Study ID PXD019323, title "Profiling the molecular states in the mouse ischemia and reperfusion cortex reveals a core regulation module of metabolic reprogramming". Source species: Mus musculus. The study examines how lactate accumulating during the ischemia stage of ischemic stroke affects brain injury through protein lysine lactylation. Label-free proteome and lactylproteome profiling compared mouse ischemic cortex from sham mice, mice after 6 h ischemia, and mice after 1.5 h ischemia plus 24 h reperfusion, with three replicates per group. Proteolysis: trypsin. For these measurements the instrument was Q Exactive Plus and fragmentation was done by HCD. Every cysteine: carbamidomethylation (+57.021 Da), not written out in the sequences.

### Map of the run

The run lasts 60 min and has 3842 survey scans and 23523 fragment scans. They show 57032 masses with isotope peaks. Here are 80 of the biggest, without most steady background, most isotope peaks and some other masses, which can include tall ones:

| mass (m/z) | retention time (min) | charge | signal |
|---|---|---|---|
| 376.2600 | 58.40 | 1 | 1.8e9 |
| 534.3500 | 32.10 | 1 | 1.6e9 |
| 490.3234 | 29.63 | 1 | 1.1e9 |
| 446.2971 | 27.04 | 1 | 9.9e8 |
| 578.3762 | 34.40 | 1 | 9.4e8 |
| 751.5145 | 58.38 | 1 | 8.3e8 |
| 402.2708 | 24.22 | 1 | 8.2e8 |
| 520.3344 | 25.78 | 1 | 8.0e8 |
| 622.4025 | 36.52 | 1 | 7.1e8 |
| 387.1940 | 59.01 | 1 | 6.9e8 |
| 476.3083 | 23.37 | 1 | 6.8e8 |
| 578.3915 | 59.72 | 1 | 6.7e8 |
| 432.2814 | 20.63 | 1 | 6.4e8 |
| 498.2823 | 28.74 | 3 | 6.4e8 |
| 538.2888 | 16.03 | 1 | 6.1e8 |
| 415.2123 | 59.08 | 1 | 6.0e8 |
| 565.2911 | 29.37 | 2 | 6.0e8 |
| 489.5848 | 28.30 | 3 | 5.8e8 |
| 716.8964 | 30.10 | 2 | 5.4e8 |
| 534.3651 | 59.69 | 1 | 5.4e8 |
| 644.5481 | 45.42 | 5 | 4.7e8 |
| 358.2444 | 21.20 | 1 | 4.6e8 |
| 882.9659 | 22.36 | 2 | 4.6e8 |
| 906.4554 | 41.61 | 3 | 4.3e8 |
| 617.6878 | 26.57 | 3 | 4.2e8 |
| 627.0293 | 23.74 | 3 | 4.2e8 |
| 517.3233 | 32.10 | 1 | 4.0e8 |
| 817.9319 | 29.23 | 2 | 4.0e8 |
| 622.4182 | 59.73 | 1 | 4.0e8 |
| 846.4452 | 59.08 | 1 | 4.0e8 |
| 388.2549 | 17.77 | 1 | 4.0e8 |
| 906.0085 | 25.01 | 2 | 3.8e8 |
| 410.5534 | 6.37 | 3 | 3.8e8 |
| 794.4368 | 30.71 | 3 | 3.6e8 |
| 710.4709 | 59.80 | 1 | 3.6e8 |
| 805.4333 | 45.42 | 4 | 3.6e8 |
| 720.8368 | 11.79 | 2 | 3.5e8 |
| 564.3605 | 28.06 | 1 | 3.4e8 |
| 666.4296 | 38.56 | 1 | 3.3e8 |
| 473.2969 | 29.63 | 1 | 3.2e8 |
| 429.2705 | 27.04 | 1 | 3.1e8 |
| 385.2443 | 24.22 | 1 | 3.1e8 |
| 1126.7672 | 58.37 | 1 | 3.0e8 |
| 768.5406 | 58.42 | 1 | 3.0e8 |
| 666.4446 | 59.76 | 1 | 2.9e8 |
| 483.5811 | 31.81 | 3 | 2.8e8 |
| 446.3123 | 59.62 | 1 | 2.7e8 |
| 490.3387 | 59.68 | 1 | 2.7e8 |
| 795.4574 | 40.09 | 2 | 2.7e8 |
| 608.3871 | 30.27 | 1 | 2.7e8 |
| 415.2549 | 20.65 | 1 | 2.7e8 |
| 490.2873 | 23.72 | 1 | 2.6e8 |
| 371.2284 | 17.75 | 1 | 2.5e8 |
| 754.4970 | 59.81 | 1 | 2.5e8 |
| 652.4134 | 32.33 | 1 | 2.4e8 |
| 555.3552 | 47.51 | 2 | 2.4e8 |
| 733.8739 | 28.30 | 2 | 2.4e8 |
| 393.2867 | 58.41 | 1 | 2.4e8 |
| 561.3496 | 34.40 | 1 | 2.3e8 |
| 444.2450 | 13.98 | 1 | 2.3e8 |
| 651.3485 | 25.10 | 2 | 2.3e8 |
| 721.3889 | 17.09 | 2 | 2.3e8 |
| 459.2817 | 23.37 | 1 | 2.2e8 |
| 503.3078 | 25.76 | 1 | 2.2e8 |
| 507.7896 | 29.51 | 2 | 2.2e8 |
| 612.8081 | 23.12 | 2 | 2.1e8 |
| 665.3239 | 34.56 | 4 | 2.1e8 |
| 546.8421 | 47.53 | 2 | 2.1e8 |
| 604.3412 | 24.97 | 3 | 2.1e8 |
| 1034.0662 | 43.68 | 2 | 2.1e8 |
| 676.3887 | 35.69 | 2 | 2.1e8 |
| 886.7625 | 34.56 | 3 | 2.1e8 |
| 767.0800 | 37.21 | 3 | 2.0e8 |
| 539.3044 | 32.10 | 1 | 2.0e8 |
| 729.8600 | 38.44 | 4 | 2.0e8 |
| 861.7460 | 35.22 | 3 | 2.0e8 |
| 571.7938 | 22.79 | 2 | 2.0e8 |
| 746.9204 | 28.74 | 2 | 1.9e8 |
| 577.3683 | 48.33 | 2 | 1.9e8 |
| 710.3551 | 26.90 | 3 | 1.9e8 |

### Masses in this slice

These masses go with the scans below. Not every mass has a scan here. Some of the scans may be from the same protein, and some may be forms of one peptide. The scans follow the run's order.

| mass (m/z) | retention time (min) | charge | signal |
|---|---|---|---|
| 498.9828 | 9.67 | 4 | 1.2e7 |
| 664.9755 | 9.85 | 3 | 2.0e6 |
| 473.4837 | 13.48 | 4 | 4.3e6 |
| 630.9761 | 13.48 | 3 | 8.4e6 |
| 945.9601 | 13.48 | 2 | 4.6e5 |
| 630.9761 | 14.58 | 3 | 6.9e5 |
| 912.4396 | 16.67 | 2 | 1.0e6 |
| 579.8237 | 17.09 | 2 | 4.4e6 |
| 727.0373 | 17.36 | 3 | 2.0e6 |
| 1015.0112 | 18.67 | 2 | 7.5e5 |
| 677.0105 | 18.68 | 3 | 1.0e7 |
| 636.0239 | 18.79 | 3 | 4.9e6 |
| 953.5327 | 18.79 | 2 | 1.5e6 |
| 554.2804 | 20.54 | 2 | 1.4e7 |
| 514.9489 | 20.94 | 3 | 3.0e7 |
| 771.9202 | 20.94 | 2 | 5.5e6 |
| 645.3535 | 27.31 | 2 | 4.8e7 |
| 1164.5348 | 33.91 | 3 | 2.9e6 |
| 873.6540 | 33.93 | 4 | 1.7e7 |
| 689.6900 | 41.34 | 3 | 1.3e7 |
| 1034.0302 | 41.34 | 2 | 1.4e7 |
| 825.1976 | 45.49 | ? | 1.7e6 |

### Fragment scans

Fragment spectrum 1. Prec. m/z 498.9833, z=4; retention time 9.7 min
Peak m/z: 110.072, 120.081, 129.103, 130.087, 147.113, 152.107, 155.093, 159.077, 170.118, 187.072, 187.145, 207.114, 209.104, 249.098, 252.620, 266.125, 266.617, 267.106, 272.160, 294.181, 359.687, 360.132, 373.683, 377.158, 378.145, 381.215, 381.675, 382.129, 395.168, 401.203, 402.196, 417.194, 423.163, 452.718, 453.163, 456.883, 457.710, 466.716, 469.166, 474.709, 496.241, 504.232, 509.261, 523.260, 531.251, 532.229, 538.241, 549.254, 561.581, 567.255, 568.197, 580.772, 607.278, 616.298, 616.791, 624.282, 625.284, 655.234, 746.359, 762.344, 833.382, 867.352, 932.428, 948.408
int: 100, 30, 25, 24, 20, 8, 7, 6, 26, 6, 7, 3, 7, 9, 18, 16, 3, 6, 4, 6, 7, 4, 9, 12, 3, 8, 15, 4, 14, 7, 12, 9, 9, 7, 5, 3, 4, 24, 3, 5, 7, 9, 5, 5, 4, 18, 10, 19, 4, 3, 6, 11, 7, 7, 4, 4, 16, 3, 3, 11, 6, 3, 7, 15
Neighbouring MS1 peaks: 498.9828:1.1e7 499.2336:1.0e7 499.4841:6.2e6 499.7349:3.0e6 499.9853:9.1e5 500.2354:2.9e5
Peak assignments: [(110.072, "Imm-H"), (120.081, "Imm-F"), (129.103, "y(1)-18"), (130.087, "y(1)-17"), (147.113, "y(1)"), (159.077, "int. GE-28"), (187.072, "int. GE"), (209.104, "int. AH"), (249.098, "b(2)-17"), (266.125, "b(2)"), (266.617, "b(4)(2+)"), (272.160, "int. K[+86.0368]G"), (294.181, "y(2)"), (373.683, "b(5)(2+)"), (377.158, "b(3)-18"), (378.145, "b(3)-17"), (381.215, "y(3)"), (381.675, "y(6)(2+)"), (395.168, "b(3)"), (401.203, "int. K[+86.0368]GE"), (402.196, "b(6)(2+)"), (417.194, "y(7)(2+)"), (456.883, "b(11)(3+)"), (457.710, "b(7)-18(2+)"), (466.716, "b(7)(2+)"), (469.166, "int. HEDS"), (474.709, "y(8)(2+)"), (496.241, "y(4)"), (504.232, "a(4)"), (523.260, "b(8)(2+)"), (531.251, "y(9)(2+)"), (532.229, "b(4)"), (538.241, "b(13)(3+)"), (567.255, "b(14)(3+)"), (580.772, "b(9)(2+)"), (607.278, "y(5)-18"), (624.282, "y(11)(2+)"), (625.284, "y(5)"), (746.359, "b(5)"), (762.344, "y(6)"), (833.382, "y(7)"), (932.428, "b(7)"), (948.408, "y(8)")]
Likeliest peptide: HQEHK[+86.0368]GEIDAHEDSFK, high

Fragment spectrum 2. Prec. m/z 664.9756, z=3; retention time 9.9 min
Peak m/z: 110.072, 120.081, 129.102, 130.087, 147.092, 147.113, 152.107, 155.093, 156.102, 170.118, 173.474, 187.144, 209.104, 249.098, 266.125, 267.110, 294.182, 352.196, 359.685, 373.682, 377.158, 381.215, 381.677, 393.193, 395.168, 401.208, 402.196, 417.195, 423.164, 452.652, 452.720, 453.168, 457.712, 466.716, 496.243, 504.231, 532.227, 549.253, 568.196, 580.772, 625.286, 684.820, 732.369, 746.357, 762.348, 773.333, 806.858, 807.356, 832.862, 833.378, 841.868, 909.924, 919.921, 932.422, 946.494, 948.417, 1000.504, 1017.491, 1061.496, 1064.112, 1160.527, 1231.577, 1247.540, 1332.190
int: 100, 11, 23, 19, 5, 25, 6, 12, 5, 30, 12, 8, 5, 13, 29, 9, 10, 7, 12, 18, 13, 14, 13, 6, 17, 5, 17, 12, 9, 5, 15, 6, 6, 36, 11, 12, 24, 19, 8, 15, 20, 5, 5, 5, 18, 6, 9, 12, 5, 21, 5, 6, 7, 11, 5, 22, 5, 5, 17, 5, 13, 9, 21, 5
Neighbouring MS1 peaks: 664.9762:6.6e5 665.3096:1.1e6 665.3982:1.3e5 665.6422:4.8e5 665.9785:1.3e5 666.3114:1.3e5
Same neutral mass as scan 1, at another charge and at about the same time. Recurring here: scan 1's y(3), y(4), y(5), y(6), y(6)(2+), y(7), y(7)(2+) and y(8).
Peak assignments: [(110.072, "Imm-H"), (120.081, "Imm-F"), (129.102, "y(1)-18"), (130.087, "y(1)-17"), (147.113, "y(1)"), (209.104, "int. AH"), (249.098, "b(2)-17"), (266.125, "b(2)"), (267.110, "int. EH"), (294.182, "y(2)"), (352.196, "int. HK[+86.0368]"), (373.682, "b(5)(2+)"), (377.158, "b(3)-18"), (381.215, "y(3)"), (381.677, "y(6)(2+)"), (393.193, "b(6)-18(2+)"), (395.168, "b(3)"), (401.208, "int. K[+86.0368]GE"), (402.196, "b(6)(2+)"), (417.195, "y(7)(2+)"), (457.712, "b(7)-18(2+)"), (466.716, "b(7)(2+)"), (496.243, "y(4)"), (504.231, "a(4)"), (532.227, "b(4)"), (580.772, "b(9)(2+)"), (625.286, "y(5)"), (684.820, "b(11)(2+)"), (746.357, "b(5)"), (762.348, "y(6)"), (806.858, "b(13)(2+)"), (807.356, "b(13)(2+) 13C"), (833.378, "y(7)"), (841.868, "b(14)-17(2+)"), (919.921, "y(15)-17(2+)"), (932.422, "b(7)"), (948.417, "y(8)"), (1061.496, "y(9)"), (1160.527, "b(9)"), (1231.577, "b(10)"), (1247.540, "y(11)")]
Likeliest peptide: HQEHK[+86.0368]GEIDAHEDSFK, high

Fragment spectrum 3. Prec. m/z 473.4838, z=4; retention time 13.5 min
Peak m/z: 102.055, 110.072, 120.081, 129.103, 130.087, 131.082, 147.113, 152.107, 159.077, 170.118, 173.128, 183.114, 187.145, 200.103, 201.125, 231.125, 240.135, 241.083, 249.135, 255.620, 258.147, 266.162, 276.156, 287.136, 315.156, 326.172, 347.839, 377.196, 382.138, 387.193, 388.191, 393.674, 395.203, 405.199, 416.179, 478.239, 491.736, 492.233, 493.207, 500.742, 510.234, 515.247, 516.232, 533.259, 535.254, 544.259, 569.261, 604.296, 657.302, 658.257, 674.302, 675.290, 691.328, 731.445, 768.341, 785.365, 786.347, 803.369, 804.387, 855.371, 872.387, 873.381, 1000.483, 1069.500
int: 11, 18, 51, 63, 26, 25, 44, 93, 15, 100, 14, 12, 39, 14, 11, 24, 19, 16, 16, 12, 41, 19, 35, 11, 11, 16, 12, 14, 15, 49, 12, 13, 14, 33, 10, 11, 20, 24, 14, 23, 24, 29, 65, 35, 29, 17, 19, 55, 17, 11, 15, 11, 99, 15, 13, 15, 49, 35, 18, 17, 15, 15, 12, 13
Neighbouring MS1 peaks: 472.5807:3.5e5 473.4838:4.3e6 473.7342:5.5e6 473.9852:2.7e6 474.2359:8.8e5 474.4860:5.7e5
Peak assignments: [(102.055, "Imm-E"), (110.072, "Imm-H"), (120.081, "Imm-F"), (129.103, "y(1)-18"), (130.087, "y(1)-17"), (131.082, "int. SA-28"), (147.113, "y(1)"), (159.077, "int. SA"), (173.128, "int. SL-28"), (183.114, "int. SL-18"), (200.103, "int. AQ"), (201.125, "int. SL"), (249.135, "b(2)-17"), (255.620, "b(4)(2+)"), (258.147, "y(2)-18"), (266.162, "b(2)"), (276.156, "y(2)"), (287.136, "int. SAQ"), (377.196, "b(3)-18"), (382.138, "int. HED"), (387.193, "y(3)-18"), (393.674, "b(6)(2+)"), (395.203, "b(3)"), (405.199, "y(3)"), (416.179, "int. SAQE"), (491.736, "b(7)-18(2+)"), (492.233, "b(7)-17(2+)"), (493.207, "b(4)-17"), (500.742, "b(7)(2+)"), (510.234, "b(4)"), (515.247, "y(4)-18"), (516.232, "y(4)-17"), (533.259, "y(4)"), (535.254, "b(8)-18(2+)"), (544.259, "b(8)(2+)"), (604.296, "y(5)"), (657.302, "b(5)"), (674.302, "y(6)-17"), (691.328, "y(6)"), (768.341, "b(6)-18"), (786.347, "b(6)"), (1000.483, "b(7)"), (1069.500, "b(8)-18")]
Likeliest peptide: KHEDFEK[+86.0368]SLSAQEEK, high

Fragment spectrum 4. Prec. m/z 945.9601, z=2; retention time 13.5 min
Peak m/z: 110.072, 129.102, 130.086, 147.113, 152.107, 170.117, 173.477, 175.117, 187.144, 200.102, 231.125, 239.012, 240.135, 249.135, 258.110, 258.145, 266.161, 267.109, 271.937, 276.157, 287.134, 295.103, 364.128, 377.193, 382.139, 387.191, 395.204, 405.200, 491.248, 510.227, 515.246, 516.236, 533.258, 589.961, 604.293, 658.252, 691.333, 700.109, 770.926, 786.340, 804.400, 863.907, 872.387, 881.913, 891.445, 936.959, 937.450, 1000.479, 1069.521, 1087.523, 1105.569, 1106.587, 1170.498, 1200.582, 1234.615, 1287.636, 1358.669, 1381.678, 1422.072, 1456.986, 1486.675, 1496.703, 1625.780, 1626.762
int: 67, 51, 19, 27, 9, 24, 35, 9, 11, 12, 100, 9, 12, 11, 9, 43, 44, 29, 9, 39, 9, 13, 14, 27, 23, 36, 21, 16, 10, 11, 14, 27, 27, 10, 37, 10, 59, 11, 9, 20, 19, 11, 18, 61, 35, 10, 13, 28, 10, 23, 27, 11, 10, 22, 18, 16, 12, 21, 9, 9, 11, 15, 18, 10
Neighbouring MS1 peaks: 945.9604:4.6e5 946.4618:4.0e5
Same neutral mass as scan 3, in a different charge state and at about the same time. Recurring here: scan 3's b(6), b(7), y(1), y(2), y(3), y(4), y(5) and y(6).
Peak assignments: [(110.072, "Imm-H"), (129.102, "y(1)-18"), (130.086, "y(1)-17"), (147.113, "y(1)"), (200.102, "int. AQ"), (249.135, "b(2)-17"), (258.110, "int. QE"), (258.145, "y(2)-18"), (266.161, "b(2)"), (267.109, "int. HE"), (276.157, "y(2)"), (287.134, "int. SAQ"), (364.128, "int. HED-18"), (377.193, "b(3)-18"), (382.139, "int. HED"), (387.191, "y(3)-18"), (395.204, "b(3)"), (405.200, "y(3)"), (491.248, "int. FEK[+86.0368]"), (510.227, "b(4)"), (515.246, "y(4)-18"), (516.236, "y(4)-17"), (533.258, "y(4)"), (604.293, "y(5)"), (691.333, "y(6)"), (786.340, "b(6)"), (804.400, "y(7)"), (863.907, "b(14)-18(2+)"), (881.913, "y(14)(2+)"), (891.445, "y(8)"), (936.959, "precursor-18(2+)"), (937.450, "precursor-17(2+)"), (1000.479, "b(7)"), (1087.523, "b(8)"), (1105.569, "y(9)"), (1200.582, "b(9)"), (1234.615, "y(10)"), (1287.636, "b(10)"), (1358.669, "b(11)"), (1381.678, "y(11)"), (1496.703, "y(12)"), (1625.780, "y(13)")]
Likeliest peptide: KHEDFEK[+86.0368]SLSAQEEK, high

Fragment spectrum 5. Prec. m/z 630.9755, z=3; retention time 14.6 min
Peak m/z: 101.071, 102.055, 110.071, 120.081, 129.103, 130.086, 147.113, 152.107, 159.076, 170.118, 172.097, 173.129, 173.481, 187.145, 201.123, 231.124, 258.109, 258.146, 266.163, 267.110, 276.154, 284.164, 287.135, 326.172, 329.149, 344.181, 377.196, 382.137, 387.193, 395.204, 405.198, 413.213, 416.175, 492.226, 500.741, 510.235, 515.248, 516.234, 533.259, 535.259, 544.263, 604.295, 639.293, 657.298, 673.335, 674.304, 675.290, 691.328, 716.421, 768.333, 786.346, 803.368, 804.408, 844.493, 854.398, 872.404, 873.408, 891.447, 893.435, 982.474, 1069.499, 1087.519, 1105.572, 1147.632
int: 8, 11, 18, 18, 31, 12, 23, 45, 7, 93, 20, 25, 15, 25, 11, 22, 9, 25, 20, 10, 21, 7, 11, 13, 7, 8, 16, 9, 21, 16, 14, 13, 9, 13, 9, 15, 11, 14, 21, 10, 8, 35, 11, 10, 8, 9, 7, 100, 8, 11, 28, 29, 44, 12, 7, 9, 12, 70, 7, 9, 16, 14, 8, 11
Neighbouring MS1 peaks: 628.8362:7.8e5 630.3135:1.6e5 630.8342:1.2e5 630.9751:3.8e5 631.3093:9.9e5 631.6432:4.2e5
Same neutral mass as scan 4, at another charge. Recurring here: scan 4's y(2), y(3), y(4), y(5), y(6), y(7), y(8) and y(9).
Peak assignments: [(101.071, "Imm-Q"), (102.055, "Imm-E"), (110.071, "Imm-H"), (120.081, "Imm-F"), (129.103, "y(1)-18"), (130.086, "y(1)-17"), (147.113, "y(1)"), (159.076, "int. SA"), (173.129, "int. SL-28"), (201.123, "int. SL"), (258.109, "int. QE"), (258.146, "y(2)-18"), (266.163, "b(2)"), (267.110, "int. HE"), (276.154, "y(2)"), (287.135, "int. SAQ"), (326.172, "int. EK[+86.0368]-18"), (329.149, "b(5)(2+)"), (344.181, "int. EK[+86.0368]"), (377.196, "b(3)-18"), (382.137, "int. HED"), (387.193, "y(3)-18"), (395.204, "b(3)"), (405.198, "y(3)"), (416.175, "int. SAQE"), (492.226, "b(4)-18"), (500.741, "b(7)(2+)"), (510.235, "b(4)"), (515.248, "y(4)-18"), (516.234, "y(4)-17"), (533.259, "y(4)"), (535.259, "b(8)-18(2+)"), (544.263, "b(8)(2+)"), (604.295, "y(5)"), (639.293, "b(5)-18"), (657.298, "b(5)"), (674.304, "y(6)-17"), (691.328, "y(6)"), (768.333, "b(6)-18"), (786.346, "b(6)"), (804.408, "y(7)"), (873.408, "y(14)-17(2+)"), (891.447, "y(8)"), (982.474, "b(7)-18"), (1069.499, "b(8)-18"), (1087.519, "b(8)"), (1105.572, "y(9)")]
Likeliest peptide: KHEDFEK[+86.0368]SLSAQEEK, high

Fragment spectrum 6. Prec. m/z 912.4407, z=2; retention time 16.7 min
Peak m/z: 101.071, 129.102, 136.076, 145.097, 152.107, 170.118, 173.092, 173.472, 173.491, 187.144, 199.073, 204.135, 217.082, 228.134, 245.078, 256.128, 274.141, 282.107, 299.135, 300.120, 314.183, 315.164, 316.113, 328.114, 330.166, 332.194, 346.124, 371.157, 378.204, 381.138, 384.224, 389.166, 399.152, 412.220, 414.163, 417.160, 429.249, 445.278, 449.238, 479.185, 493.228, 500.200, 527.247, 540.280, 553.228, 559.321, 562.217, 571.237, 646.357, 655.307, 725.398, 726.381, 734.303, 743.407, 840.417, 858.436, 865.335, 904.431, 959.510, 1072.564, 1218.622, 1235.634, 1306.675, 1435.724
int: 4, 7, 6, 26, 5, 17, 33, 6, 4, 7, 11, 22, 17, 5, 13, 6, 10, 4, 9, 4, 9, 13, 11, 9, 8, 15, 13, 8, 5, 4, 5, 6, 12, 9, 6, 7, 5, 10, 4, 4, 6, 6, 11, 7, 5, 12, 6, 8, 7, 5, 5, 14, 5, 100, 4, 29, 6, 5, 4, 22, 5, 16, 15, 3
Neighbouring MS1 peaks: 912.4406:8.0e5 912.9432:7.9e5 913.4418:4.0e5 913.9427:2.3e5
Peak assignments: [(101.071, "Imm-Q"), (129.102, "y(1)-18"), (136.076, "Imm-Y"), (145.097, "a(2)"), (173.092, "b(2)"), (199.073, "int. TD-18"), (204.135, "y(2)"), (217.082, "int. TD"), (228.134, "int. NL"), (245.078, "int. DE"), (256.128, "b(3)-18"), (274.141, "b(3)"), (282.107, "int. DPS-18"), (299.135, "int. PSN"), (300.120, "int. DPS"), (314.183, "y(3)-18"), (315.164, "y(3)-17"), (316.113, "int. DEA"), (328.114, "int. TDE-18"), (330.166, "int. K[+86.0368]D"), (332.194, "y(3)"), (346.124, "int. TDE"), (371.157, "b(4)-18"), (378.204, "int. YK[+86.0368]"), (389.166, "b(4)"), (412.220, "int. PSNL"), (414.163, "int. DPSN"), (417.160, "int. ATDE"), (445.278, "y(4)"), (449.238, "int. AYK[+86.0368]"), (493.228, "int. YK[+86.0368]D"), (500.200, "b(5)-18"), (540.280, "int. PSNLQ"), (559.321, "y(5)"), (571.237, "b(6)-18"), (646.357, "y(6)"), (725.398, "y(7)-18"), (726.381, "y(7)-17"), (734.303, "b(7)-18"), (743.407, "y(7)"), (840.417, "y(8)-18"), (858.436, "y(8)"), (1072.564, "y(9)"), (1235.634, "y(10)"), (1306.675, "y(11)"), (1435.724, "y(12)")]
Likeliest peptide: TATDEAYK[+86.0368]DPSNLQGK, high

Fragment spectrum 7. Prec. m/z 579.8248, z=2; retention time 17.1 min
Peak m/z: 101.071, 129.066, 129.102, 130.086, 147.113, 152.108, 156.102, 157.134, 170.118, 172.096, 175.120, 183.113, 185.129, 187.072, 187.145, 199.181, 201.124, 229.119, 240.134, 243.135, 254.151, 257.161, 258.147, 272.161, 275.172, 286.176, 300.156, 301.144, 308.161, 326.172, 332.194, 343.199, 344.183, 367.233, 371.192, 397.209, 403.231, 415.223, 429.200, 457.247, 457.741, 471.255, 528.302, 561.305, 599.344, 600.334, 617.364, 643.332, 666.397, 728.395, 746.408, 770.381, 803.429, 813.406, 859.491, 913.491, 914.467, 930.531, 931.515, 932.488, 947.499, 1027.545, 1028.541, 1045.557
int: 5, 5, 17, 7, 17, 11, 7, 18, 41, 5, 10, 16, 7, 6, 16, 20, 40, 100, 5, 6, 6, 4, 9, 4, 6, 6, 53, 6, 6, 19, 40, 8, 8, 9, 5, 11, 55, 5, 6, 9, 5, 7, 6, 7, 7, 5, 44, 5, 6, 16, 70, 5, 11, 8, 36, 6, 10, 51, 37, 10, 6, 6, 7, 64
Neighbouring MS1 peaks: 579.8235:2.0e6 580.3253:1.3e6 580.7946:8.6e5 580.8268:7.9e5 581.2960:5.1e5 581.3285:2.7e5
Peak assignments: [(101.071, "Imm-Q"), (129.066, "int. AG"), (129.102, "y(1)-18"), (130.086, "y(1)-17"), (147.113, "y(1)"), (157.134, "int. AL-28"), (185.129, "int. AL"), (187.072, "int. DA"), (201.124, "a(2)"), (229.119, "b(2)"), (243.135, "int. LE"), (257.161, "y(2)-18"), (258.147, "y(2)-17"), (272.161, "a(3)"), (275.172, "y(2)"), (286.176, "int. K[+86.0368]A"), (300.156, "b(3)"), (326.172, "int. EK[+86.0368]-18"), (332.194, "y(3)"), (343.199, "int. K[+86.0368]AG"), (344.183, "int. EK[+86.0368]"), (397.209, "int. EK[+86.0368]A-18"), (403.231, "y(4)"), (415.223, "int. EK[+86.0368]A"), (429.200, "int. DALE"), (471.255, "int. K[+86.0368]AGQ"), (528.302, "int. ALEK[+86.0368]"), (600.334, "y(5)-17"), (617.364, "y(5)"), (728.395, "y(6)-18"), (746.408, "y(6)"), (859.491, "y(7)"), (930.531, "y(8)"), (1027.545, "y(9)-18"), (1028.541, "y(9)-18 13C"), (1045.557, "y(9)")]
Likeliest peptide: IDALEK[+86.0368]AGQK, high

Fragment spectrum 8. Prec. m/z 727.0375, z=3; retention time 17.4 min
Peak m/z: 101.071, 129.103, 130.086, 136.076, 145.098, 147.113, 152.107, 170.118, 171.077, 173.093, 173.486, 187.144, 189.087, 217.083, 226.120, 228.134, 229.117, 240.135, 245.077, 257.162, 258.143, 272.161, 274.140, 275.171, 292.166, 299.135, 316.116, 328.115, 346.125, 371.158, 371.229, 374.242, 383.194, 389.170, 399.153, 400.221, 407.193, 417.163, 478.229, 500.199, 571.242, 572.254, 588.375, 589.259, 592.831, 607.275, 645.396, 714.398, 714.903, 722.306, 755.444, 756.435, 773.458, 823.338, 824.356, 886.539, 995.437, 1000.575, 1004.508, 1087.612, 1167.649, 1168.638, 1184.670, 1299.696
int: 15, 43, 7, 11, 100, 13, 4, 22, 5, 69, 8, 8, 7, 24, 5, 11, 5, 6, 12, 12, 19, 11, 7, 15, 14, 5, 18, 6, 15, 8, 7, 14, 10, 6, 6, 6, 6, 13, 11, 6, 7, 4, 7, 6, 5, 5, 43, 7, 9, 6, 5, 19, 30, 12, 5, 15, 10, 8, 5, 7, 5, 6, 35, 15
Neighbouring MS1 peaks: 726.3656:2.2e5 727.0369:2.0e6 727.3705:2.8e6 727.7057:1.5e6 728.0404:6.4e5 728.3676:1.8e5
Relative to scan 6, the neutral mass is about 355.22 Da heavier. Recurring here: scan 6's b(2), b(3) and b(4).
Peak assignments: [(101.071, "Imm-Q"), (129.103, "y(1)-18"), (130.086, "y(1)-17"), (136.076, "Imm-Y"), (145.098, "a(2)"), (147.113, "y(1)"), (173.093, "b(2)"), (189.087, "int. TD-28"), (217.083, "int. TD"), (228.134, "int. NL"), (245.077, "int. DE"), (257.162, "y(2)-18"), (258.143, "y(2)-17"), (272.161, "int. GK[+86.0368]"), (274.140, "b(3)"), (275.171, "y(2)"), (292.166, "int. YK"), (299.135, "int. PSN"), (316.116, "int. DEA"), (328.115, "int. TDE-18"), (346.125, "int. TDE"), (371.158, "b(4)-18"), (371.229, "int. GK[+86.0368]V"), (374.242, "y(3)"), (389.170, "b(4)"), (400.221, "int. QGK[+86.0368]"), (407.193, "int. YKD"), (417.163, "int. ATDE"), (478.229, "int. AYKD"), (500.199, "b(5)-18"), (571.242, "b(6)-18"), (588.375, "y(4)"), (592.831, "y(10)(2+)"), (645.396, "y(5)"), (714.398, "y(12)(2+)"), (714.903, "y(12)(2+) 13C"), (756.435, "y(6)-17"), (773.458, "y(6)"), (886.539, "y(7)"), (995.437, "b(9)"), (1000.575, "y(8)"), (1087.612, "y(9)"), (1167.649, "y(10)-17"), (1184.670, "y(10)"), (1299.696, "y(11)")]
Likeliest peptide: TATDEAYKDPSNLQGK[+86.0368]VQK, high

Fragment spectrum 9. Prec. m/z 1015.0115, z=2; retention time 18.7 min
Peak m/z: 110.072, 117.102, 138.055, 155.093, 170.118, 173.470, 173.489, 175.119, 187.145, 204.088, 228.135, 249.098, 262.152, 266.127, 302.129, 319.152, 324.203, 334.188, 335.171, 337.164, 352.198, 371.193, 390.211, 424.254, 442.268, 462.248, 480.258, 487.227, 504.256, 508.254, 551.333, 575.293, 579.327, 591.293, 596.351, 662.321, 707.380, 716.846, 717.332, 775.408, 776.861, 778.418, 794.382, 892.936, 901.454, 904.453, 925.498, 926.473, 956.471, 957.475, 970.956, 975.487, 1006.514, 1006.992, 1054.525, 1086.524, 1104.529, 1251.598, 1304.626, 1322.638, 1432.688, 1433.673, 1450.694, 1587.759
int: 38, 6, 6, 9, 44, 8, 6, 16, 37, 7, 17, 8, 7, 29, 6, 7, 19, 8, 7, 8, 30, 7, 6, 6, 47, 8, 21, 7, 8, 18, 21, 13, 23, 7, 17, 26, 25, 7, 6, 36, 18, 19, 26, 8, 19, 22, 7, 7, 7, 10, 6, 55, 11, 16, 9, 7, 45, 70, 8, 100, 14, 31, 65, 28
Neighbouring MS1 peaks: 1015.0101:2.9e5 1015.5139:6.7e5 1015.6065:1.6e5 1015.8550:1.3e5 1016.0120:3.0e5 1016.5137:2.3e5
Peak assignments: [(110.072, "Imm-H"), (175.119, "y(1)"), (228.135, "b(2)"), (262.152, "y(2)"), (266.127, "int. HQ"), (324.203, "int. K[+86.0368]H-28"), (337.164, "int. HQA"), (352.198, "int. K[+86.0368]H"), (390.211, "y(3)"), (424.254, "b(3)-18"), (442.268, "b(3)"), (480.258, "int. QK[+86.0368]H"), (487.227, "y(4)-17"), (504.256, "y(4)"), (551.333, "a(4)"), (575.293, "y(5)"), (579.327, "b(4)"), (662.321, "y(6)"), (707.380, "b(5)"), (716.846, "y(13)-18(2+)"), (717.332, "y(13)-17(2+)"), (775.408, "y(7)"), (778.418, "b(6)"), (794.382, "y(14)(2+)"), (892.936, "y(15)-17(2+)"), (901.454, "y(15)(2+)"), (904.453, "y(8)"), (925.498, "b(7)"), (956.471, "y(16)-18(2+)"), (957.475, "y(9)-18"), (975.487, "y(9)"), (1054.525, "b(8)"), (1086.524, "y(10)-18"), (1104.529, "y(10)"), (1251.598, "y(11)"), (1304.626, "y(12)-18"), (1322.638, "y(12)"), (1432.688, "y(13)-18"), (1433.673, "y(13)-17"), (1450.694, "y(13)"), (1587.759, "y(14)")]
Likeliest peptide: VQK[+86.0368]HQAFEAELSANQSR, high

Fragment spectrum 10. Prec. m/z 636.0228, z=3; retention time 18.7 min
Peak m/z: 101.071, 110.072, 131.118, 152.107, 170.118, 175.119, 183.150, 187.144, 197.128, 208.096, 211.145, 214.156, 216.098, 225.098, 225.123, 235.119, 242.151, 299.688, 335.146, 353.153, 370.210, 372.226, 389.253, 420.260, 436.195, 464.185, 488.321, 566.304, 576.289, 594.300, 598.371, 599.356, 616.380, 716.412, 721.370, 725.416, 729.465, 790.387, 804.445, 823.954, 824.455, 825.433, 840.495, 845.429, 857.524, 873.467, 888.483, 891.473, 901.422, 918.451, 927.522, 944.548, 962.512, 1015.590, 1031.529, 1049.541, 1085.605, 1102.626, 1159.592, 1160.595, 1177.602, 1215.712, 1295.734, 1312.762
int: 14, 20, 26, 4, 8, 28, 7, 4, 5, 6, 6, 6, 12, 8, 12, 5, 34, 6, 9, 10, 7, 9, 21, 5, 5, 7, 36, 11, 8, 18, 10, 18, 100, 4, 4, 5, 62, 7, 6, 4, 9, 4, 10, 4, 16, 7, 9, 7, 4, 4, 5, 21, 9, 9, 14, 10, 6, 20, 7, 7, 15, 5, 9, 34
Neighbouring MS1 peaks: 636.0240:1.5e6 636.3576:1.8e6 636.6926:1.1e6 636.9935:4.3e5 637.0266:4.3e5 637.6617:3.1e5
Peak assignments: [(101.071, "Imm-Q"), (110.072, "Imm-H"), (175.119, "y(1)"), (183.150, "int. PL-28"), (211.145, "int. PL"), (214.156, "a(2)"), (216.098, "int. QS"), (225.098, "int. SH"), (225.123, "b(2)-17"), (235.119, "int. HP"), (242.151, "b(2)"), (370.210, "b(3)"), (372.226, "y(2)-17"), (389.253, "y(2)"), (488.321, "y(3)"), (566.304, "a(5)"), (576.289, "b(5)-18"), (594.300, "b(5)"), (598.371, "y(4)-18"), (599.356, "y(4)-17"), (616.380, "y(4)"), (716.412, "y(12)-18(2+)"), (725.416, "y(12)(2+)"), (729.465, "y(5)"), (804.445, "b(7)"), (823.954, "y(14)-18(2+)"), (824.455, "y(14)-17(2+)"), (840.495, "y(6)-17"), (857.524, "y(6)"), (873.467, "b(8)-18"), (888.483, "y(15)-17(2+)"), (891.473, "b(8)"), (927.522, "y(7)-17"), (944.548, "y(7)"), (962.512, "b(9)"), (1015.590, "y(8)"), (1031.529, "b(10)-18"), (1049.541, "b(10)"), (1085.605, "y(9)-17"), (1102.626, "y(9)"), (1159.592, "b(11)-18"), (1160.595, "b(11)-18 13C"), (1177.602, "b(11)"), (1215.712, "y(10)"), (1295.734, "y(11)-17"), (1312.762, "y(11)")]
Likeliest peptide: LQQSHPLSASQIQVK[+86.0368]R, high

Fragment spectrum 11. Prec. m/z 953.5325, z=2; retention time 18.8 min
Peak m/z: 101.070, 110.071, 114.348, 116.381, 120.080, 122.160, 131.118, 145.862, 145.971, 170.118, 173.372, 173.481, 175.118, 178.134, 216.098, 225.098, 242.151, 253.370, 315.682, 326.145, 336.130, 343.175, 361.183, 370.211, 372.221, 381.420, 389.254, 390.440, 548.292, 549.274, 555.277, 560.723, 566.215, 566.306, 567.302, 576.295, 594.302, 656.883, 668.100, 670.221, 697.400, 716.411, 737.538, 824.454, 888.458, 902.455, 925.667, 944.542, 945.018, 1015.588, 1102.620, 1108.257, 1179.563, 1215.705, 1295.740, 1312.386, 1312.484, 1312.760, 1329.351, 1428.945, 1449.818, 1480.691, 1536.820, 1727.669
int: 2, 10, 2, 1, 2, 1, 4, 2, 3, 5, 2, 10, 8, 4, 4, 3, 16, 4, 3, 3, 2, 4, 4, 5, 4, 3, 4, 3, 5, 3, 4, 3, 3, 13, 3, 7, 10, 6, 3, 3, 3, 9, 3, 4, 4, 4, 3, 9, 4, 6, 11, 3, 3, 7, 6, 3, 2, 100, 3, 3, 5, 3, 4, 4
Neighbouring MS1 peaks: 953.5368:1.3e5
Same neutral mass as scan 10, at another charge and at about the same time. The peaks in common include scan 10's b(5), y(1), y(2), y(7), y(8), y(9), y(10) and y(11).
Peak assignments: [(101.070, "Imm-Q"), (110.071, "Imm-H"), (175.118, "y(1)"), (216.098, "int. QS"), (225.098, "int. SH"), (242.151, "b(2)"), (370.211, "b(3)"), (372.221, "y(2)-17"), (389.254, "y(2)"), (566.306, "a(5)"), (576.295, "b(5)-18"), (594.302, "b(5)"), (656.883, "y(11)(2+)"), (716.411, "y(12)-18(2+)"), (824.454, "y(14)-17(2+)"), (944.542, "y(7)"), (945.018, "precursor-17(2+)"), (1015.588, "y(8)"), (1102.620, "y(9)"), (1215.705, "y(10)"), (1295.740, "y(11)-17"), (1312.760, "y(11)"), (1449.818, "y(12)")]
Likeliest peptide: LQQSHPLSASQIQVK[+86.0368]R, high

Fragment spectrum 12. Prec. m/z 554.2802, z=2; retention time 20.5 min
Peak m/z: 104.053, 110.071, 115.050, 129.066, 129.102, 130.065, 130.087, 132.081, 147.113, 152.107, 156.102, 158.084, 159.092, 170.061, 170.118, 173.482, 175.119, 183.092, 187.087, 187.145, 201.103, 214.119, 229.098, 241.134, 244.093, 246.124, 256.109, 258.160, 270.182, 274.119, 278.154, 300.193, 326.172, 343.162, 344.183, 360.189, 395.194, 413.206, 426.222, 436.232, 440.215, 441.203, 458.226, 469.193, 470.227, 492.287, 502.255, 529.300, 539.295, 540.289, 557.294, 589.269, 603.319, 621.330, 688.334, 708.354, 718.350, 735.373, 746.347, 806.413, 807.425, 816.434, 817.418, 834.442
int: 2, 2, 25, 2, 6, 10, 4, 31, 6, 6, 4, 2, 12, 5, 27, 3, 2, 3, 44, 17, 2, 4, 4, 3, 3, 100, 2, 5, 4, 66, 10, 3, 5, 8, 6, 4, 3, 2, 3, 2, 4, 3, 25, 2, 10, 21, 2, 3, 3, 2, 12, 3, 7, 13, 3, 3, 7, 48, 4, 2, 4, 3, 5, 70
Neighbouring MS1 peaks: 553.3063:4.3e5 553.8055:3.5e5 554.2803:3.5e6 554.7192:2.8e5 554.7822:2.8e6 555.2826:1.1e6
Peak assignments: [(104.053, "Imm-M"), (129.102, "y(1)-18"), (130.087, "y(1)-17"), (147.113, "y(1)"), (159.092, "Imm-W"), (214.119, "int. VN"), (244.093, "int. NE"), (246.124, "a(2)"), (256.109, "b(2)-18"), (274.119, "b(2)"), (278.154, "y(2)"), (326.172, "int. EK[+86.0368]-18"), (343.162, "int. VNE"), (344.183, "int. EK[+86.0368]"), (440.215, "int. NEK[+86.0368]-18"), (458.226, "int. NEK[+86.0368]"), (492.287, "y(3)"), (502.255, "y(7)-17(2+)"), (557.294, "int. VNEK[+86.0368]"), (589.269, "int. NEK[+86.0368]M"), (603.319, "y(4)-18"), (621.330, "y(4)"), (718.350, "y(5)-17"), (735.373, "y(5)"), (816.434, "y(6)-18"), (817.418, "y(6)-17"), (834.442, "y(6)")]
Likeliest peptide: SWVNEK[+86.0368]MK, high

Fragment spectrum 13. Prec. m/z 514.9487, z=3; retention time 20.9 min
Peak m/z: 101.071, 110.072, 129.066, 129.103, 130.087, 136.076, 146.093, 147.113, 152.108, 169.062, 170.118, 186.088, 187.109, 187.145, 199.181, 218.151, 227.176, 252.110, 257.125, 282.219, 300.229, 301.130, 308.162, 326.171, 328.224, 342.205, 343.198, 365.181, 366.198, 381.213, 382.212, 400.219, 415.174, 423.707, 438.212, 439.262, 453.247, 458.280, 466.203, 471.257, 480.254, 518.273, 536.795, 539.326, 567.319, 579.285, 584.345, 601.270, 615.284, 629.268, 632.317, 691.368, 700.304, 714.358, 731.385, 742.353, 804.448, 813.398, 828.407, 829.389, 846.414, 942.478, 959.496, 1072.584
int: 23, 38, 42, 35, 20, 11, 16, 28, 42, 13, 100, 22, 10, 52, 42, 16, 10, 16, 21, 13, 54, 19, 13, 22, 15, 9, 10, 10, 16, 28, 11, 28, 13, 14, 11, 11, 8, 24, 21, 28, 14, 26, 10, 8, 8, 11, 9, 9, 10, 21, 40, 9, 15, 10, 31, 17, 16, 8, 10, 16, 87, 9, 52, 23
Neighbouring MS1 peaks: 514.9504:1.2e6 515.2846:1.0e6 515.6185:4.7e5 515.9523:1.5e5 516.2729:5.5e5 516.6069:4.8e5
Peak assignments: [(101.071, "a(2)"), (110.072, "Imm-H"), (129.066, "b(2)"), (129.103, "y(1)-18"), (130.087, "y(1)-17"), (136.076, "Imm-Y"), (147.113, "y(1)"), (186.088, "int. GQ"), (199.181, "int. LI-28"), (218.151, "y(2)"), (227.176, "int. LI"), (252.110, "int. NH"), (257.125, "b(3)"), (300.229, "int. K[+86.0368]L-28"), (301.130, "int. HY"), (328.224, "int. K[+86.0368]L"), (342.205, "int. LID"), (343.198, "int. QK[+86.0368]"), (366.198, "y(6)(2+)"), (381.213, "y(3)"), (400.219, "int. GQK[+86.0368]"), (415.174, "int. NHY"), (423.707, "y(7)(2+)"), (453.247, "b(4)-18"), (466.203, "int. DVNH"), (471.257, "b(4)"), (480.254, "y(8)(2+)"), (518.273, "y(4)"), (536.795, "y(9)(2+)"), (567.319, "b(5)-17"), (584.345, "b(5)"), (615.284, "y(5)-17"), (632.317, "y(5)"), (714.358, "y(6)-17"), (731.385, "y(6)"), (828.407, "y(7)-18"), (829.389, "y(7)-17"), (846.414, "y(7)"), (942.478, "y(8)-17"), (959.496, "y(8)"), (1072.584, "y(9)")]
Likeliest peptide: AGQK[+86.0368]LIDVNHYAK, high

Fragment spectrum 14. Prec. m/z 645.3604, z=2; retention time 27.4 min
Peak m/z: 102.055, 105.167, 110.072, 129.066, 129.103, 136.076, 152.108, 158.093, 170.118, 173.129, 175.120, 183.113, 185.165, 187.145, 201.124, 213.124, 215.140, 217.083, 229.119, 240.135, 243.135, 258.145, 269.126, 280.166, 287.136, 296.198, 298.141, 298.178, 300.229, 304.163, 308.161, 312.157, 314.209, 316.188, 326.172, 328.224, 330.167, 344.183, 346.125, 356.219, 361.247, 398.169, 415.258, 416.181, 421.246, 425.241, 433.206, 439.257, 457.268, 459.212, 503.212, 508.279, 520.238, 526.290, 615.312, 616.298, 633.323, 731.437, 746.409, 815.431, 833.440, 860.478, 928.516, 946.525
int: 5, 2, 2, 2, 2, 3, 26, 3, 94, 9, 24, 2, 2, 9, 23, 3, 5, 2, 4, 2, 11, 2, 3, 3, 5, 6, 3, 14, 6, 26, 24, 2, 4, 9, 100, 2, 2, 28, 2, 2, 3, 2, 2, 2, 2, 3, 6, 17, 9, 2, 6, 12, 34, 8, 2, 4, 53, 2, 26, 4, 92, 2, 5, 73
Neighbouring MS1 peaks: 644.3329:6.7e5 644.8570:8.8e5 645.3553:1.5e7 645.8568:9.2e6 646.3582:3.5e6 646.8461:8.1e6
Peak assignments: [(102.055, "a(1)"), (158.093, "y(1)-17"), (173.129, "int. LS-28"), (175.120, "y(1)"), (183.113, "int. LS-18"), (201.124, "int. LS"), (217.083, "int. SE"), (287.136, "y(2)-17"), (296.198, "int. LSI-18"), (300.229, "int. K[+86.0368]L-28"), (304.163, "y(2)"), (308.161, "y(5)-18(2+)"), (312.157, "int. LSE-18"), (314.209, "int. LSI"), (316.188, "a(2)"), (326.172, "b(2)-18"), (328.224, "int. K[+86.0368]L"), (330.167, "int. LSE"), (344.183, "b(2)"), (346.125, "int. SEE"), (415.258, "int. K[+86.0368]LS"), (416.181, "y(3)-17"), (433.206, "y(3)"), (439.257, "b(3)-18"), (457.268, "b(3)"), (459.212, "int. LSEE"), (503.212, "y(4)-17"), (520.238, "y(4)"), (526.290, "b(4)-18"), (615.312, "y(5)-18"), (616.298, "y(5)-17"), (633.323, "y(5)"), (746.409, "y(6)"), (815.431, "y(7)-18"), (833.440, "y(7)"), (928.516, "y(8)-18"), (946.525, "y(8)")]
Likeliest peptide: EK[+86.0368]LSILSEER, high

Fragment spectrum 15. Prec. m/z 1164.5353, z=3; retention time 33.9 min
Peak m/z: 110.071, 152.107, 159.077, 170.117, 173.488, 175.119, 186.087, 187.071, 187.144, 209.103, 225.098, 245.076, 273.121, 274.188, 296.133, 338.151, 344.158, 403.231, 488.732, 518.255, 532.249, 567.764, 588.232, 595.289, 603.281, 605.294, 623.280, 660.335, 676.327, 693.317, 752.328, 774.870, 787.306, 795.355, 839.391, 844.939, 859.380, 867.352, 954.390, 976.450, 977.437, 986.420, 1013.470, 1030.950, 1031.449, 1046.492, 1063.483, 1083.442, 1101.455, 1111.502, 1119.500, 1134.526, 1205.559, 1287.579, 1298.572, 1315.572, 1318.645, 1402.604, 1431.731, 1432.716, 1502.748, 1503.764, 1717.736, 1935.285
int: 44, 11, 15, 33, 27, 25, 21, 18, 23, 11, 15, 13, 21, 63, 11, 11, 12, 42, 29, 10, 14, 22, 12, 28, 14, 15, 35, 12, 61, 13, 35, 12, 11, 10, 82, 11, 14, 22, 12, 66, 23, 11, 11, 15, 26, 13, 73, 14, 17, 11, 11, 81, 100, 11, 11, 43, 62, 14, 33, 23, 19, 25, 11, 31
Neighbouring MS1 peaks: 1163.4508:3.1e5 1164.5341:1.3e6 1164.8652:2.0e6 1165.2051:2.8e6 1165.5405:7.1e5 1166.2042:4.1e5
Peak assignments: [(110.071, "Imm-H"), (159.077, "a(2)"), (175.119, "y(1)"), (186.087, "int. GQ"), (187.071, "b(2)"), (209.103, "int. AH"), (225.098, "int. SH"), (245.076, "int. ED"), (273.121, "int. SGQ"), (274.188, "y(2)"), (344.158, "int. SGQA"), (403.231, "y(3)"), (488.732, "y(8)(2+)"), (518.255, "y(4)"), (532.249, "y(9)(2+)"), (567.764, "y(10)(2+)"), (595.289, "a(6)"), (603.281, "y(11)(2+)"), (605.294, "y(5)"), (623.280, "b(6)"), (676.327, "y(6)"), (752.328, "b(7)"), (839.391, "y(7)"), (859.380, "b(15)(2+)"), (867.352, "b(8)"), (954.390, "b(9)"), (976.450, "y(8)"), (986.420, "b(18)-18(2+)"), (1030.950, "b(19)(2+)"), (1031.449, "b(19)(2+) 13C"), (1063.483, "y(9)"), (1083.442, "b(10)-18"), (1101.455, "b(10)"), (1134.526, "y(10)"), (1205.559, "y(11)"), (1298.572, "b(11)-17"), (1315.572, "b(11)"), (1318.645, "y(12)"), (1402.604, "b(12)"), (1431.731, "y(13)"), (1502.748, "y(14)"), (1503.764, "y(14) 13C"), (1717.736, "b(15)")]
Likeliest peptide: GEIDAHEDSFK[+86.0368]SADESGQALLAASHYASDEVR, high

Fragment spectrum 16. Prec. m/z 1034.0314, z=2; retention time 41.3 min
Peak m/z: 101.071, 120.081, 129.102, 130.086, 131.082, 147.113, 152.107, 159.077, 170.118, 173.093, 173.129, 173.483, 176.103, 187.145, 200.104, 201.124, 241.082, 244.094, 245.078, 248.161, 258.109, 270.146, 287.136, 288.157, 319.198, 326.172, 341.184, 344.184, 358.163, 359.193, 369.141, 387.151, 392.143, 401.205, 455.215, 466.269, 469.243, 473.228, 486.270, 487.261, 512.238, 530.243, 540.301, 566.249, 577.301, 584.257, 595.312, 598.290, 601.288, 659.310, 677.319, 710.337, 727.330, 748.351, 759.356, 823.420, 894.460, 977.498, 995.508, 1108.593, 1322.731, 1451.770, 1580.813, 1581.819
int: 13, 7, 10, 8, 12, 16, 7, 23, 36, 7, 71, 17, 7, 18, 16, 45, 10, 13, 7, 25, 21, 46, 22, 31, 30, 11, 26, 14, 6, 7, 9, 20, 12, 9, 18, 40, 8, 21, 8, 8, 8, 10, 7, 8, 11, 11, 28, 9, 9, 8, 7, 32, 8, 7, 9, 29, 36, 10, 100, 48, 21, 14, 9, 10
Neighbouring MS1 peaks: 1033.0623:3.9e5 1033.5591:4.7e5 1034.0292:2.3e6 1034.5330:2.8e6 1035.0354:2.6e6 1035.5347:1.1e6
Peak assignments: [(101.071, "Imm-Q"), (120.081, "Imm-F"), (129.102, "y(1)-18"), (130.086, "y(1)-17"), (131.082, "int. SA-28"), (147.113, "y(1)"), (159.077, "int. SA"), (173.093, "int. TA"), (173.129, "a(2)"), (200.104, "int. AQ"), (201.124, "b(2)"), (245.078, "int. DE"), (248.161, "y(2)"), (258.109, "int. QE"), (270.146, "b(3)-18"), (287.136, "int. SAQ"), (288.157, "b(3)"), (319.198, "y(3)"), (326.172, "int. EK[+86.0368]-18"), (341.184, "b(4)-18"), (344.184, "int. EK[+86.0368]"), (358.163, "int. LDE"), (359.193, "b(4)"), (369.141, "int. QEE-18"), (387.151, "int. QEE"), (401.205, "int. TALD"), (455.215, "int. EEK[+86.0368]-18"), (466.269, "y(4)"), (469.243, "b(5)-18"), (473.228, "int. EEK[+86.0368]"), (577.301, "y(5)-18"), (595.312, "y(5)"), (598.290, "b(6)-18"), (601.288, "int. QEEK[+86.0368]"), (710.337, "y(6)"), (727.330, "b(7)-18"), (823.420, "y(7)"), (894.460, "y(8)"), (977.498, "y(9)-18"), (995.508, "y(9)"), (1108.593, "y(10)"), (1322.731, "y(11)"), (1451.770, "y(12)"), (1580.813, "y(13)"), (1581.819, "y(13) 13C")]
Likeliest peptide: SLSAQEEK[+86.0368]ITALDEFATK, high

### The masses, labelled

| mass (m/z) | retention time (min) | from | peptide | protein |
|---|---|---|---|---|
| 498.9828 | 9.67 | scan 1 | HQEHK[+86.0368]GEIDAHEDSFK | Sptan1 |
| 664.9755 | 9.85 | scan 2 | HQEHK[+86.0368]GEIDAHEDSFK | Sptan1 |
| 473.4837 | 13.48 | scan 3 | KHEDFEK[+86.0368]SLSAQEEK | Sptan1 |
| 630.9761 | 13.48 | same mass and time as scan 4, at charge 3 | KHEDFEK[+86.0368]SLSAQEEK | Sptan1 |
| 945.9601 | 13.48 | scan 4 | KHEDFEK[+86.0368]SLSAQEEK | Sptan1 |
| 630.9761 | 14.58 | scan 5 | KHEDFEK[+86.0368]SLSAQEEK | Sptan1 |
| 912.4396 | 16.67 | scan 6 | TATDEAYK[+86.0368]DPSNLQGK | Sptan1 |
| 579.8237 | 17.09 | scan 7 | IDALEK[+86.0368]AGQK | Sptan1 |
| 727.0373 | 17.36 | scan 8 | TATDEAYKDPSNLQGK[+86.0368]VQK | Sptan1 |
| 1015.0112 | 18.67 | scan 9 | VQK[+86.0368]HQAFEAELSANQSR | Sptan1 |
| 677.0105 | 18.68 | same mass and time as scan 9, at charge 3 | VQK[+86.0368]HQAFEAELSANQSR | Sptan1 |
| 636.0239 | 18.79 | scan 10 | LQQSHPLSASQIQVK[+86.0368]R | Sptan1 |
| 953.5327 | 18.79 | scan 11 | LQQSHPLSASQIQVK[+86.0368]R | Sptan1 |
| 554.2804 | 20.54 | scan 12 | SWVNEK[+86.0368]MK | Sptan1 |
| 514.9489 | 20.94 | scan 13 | AGQK[+86.0368]LIDVNHYAK | Sptan1 |
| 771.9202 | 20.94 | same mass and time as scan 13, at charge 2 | AGQK[+86.0368]LIDVNHYAK | Sptan1 |
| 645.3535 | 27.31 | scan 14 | EK[+86.0368]LSILSEER | Sptan1 |
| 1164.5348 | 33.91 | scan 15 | GEIDAHEDSFK[+86.0368]SADESGQALLAASHYASDEVR | Sptan1 |
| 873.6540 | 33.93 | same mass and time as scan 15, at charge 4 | GEIDAHEDSFK[+86.0368]SADESGQALLAASHYASDEVR | Sptan1 |
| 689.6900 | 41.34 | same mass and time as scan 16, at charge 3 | SLSAQEEK[+86.0368]ITALDEFATK | Sptan1 |
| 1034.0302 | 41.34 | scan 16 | SLSAQEEK[+86.0368]ITALDEFATK | Sptan1 |
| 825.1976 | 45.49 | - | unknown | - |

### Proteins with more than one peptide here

- Scans 1, 2, 3, 4, 5, 6, 7, 8, 9, 10, 11, 12, 13, 14, 15 and 16: 12 peptides of Spectrin alpha chain, non-erythrocytic 1 (Sptan1, P16546). These scans cover residues 321-336, 403-449, 508-532 and 587-646 of its 2472 residues.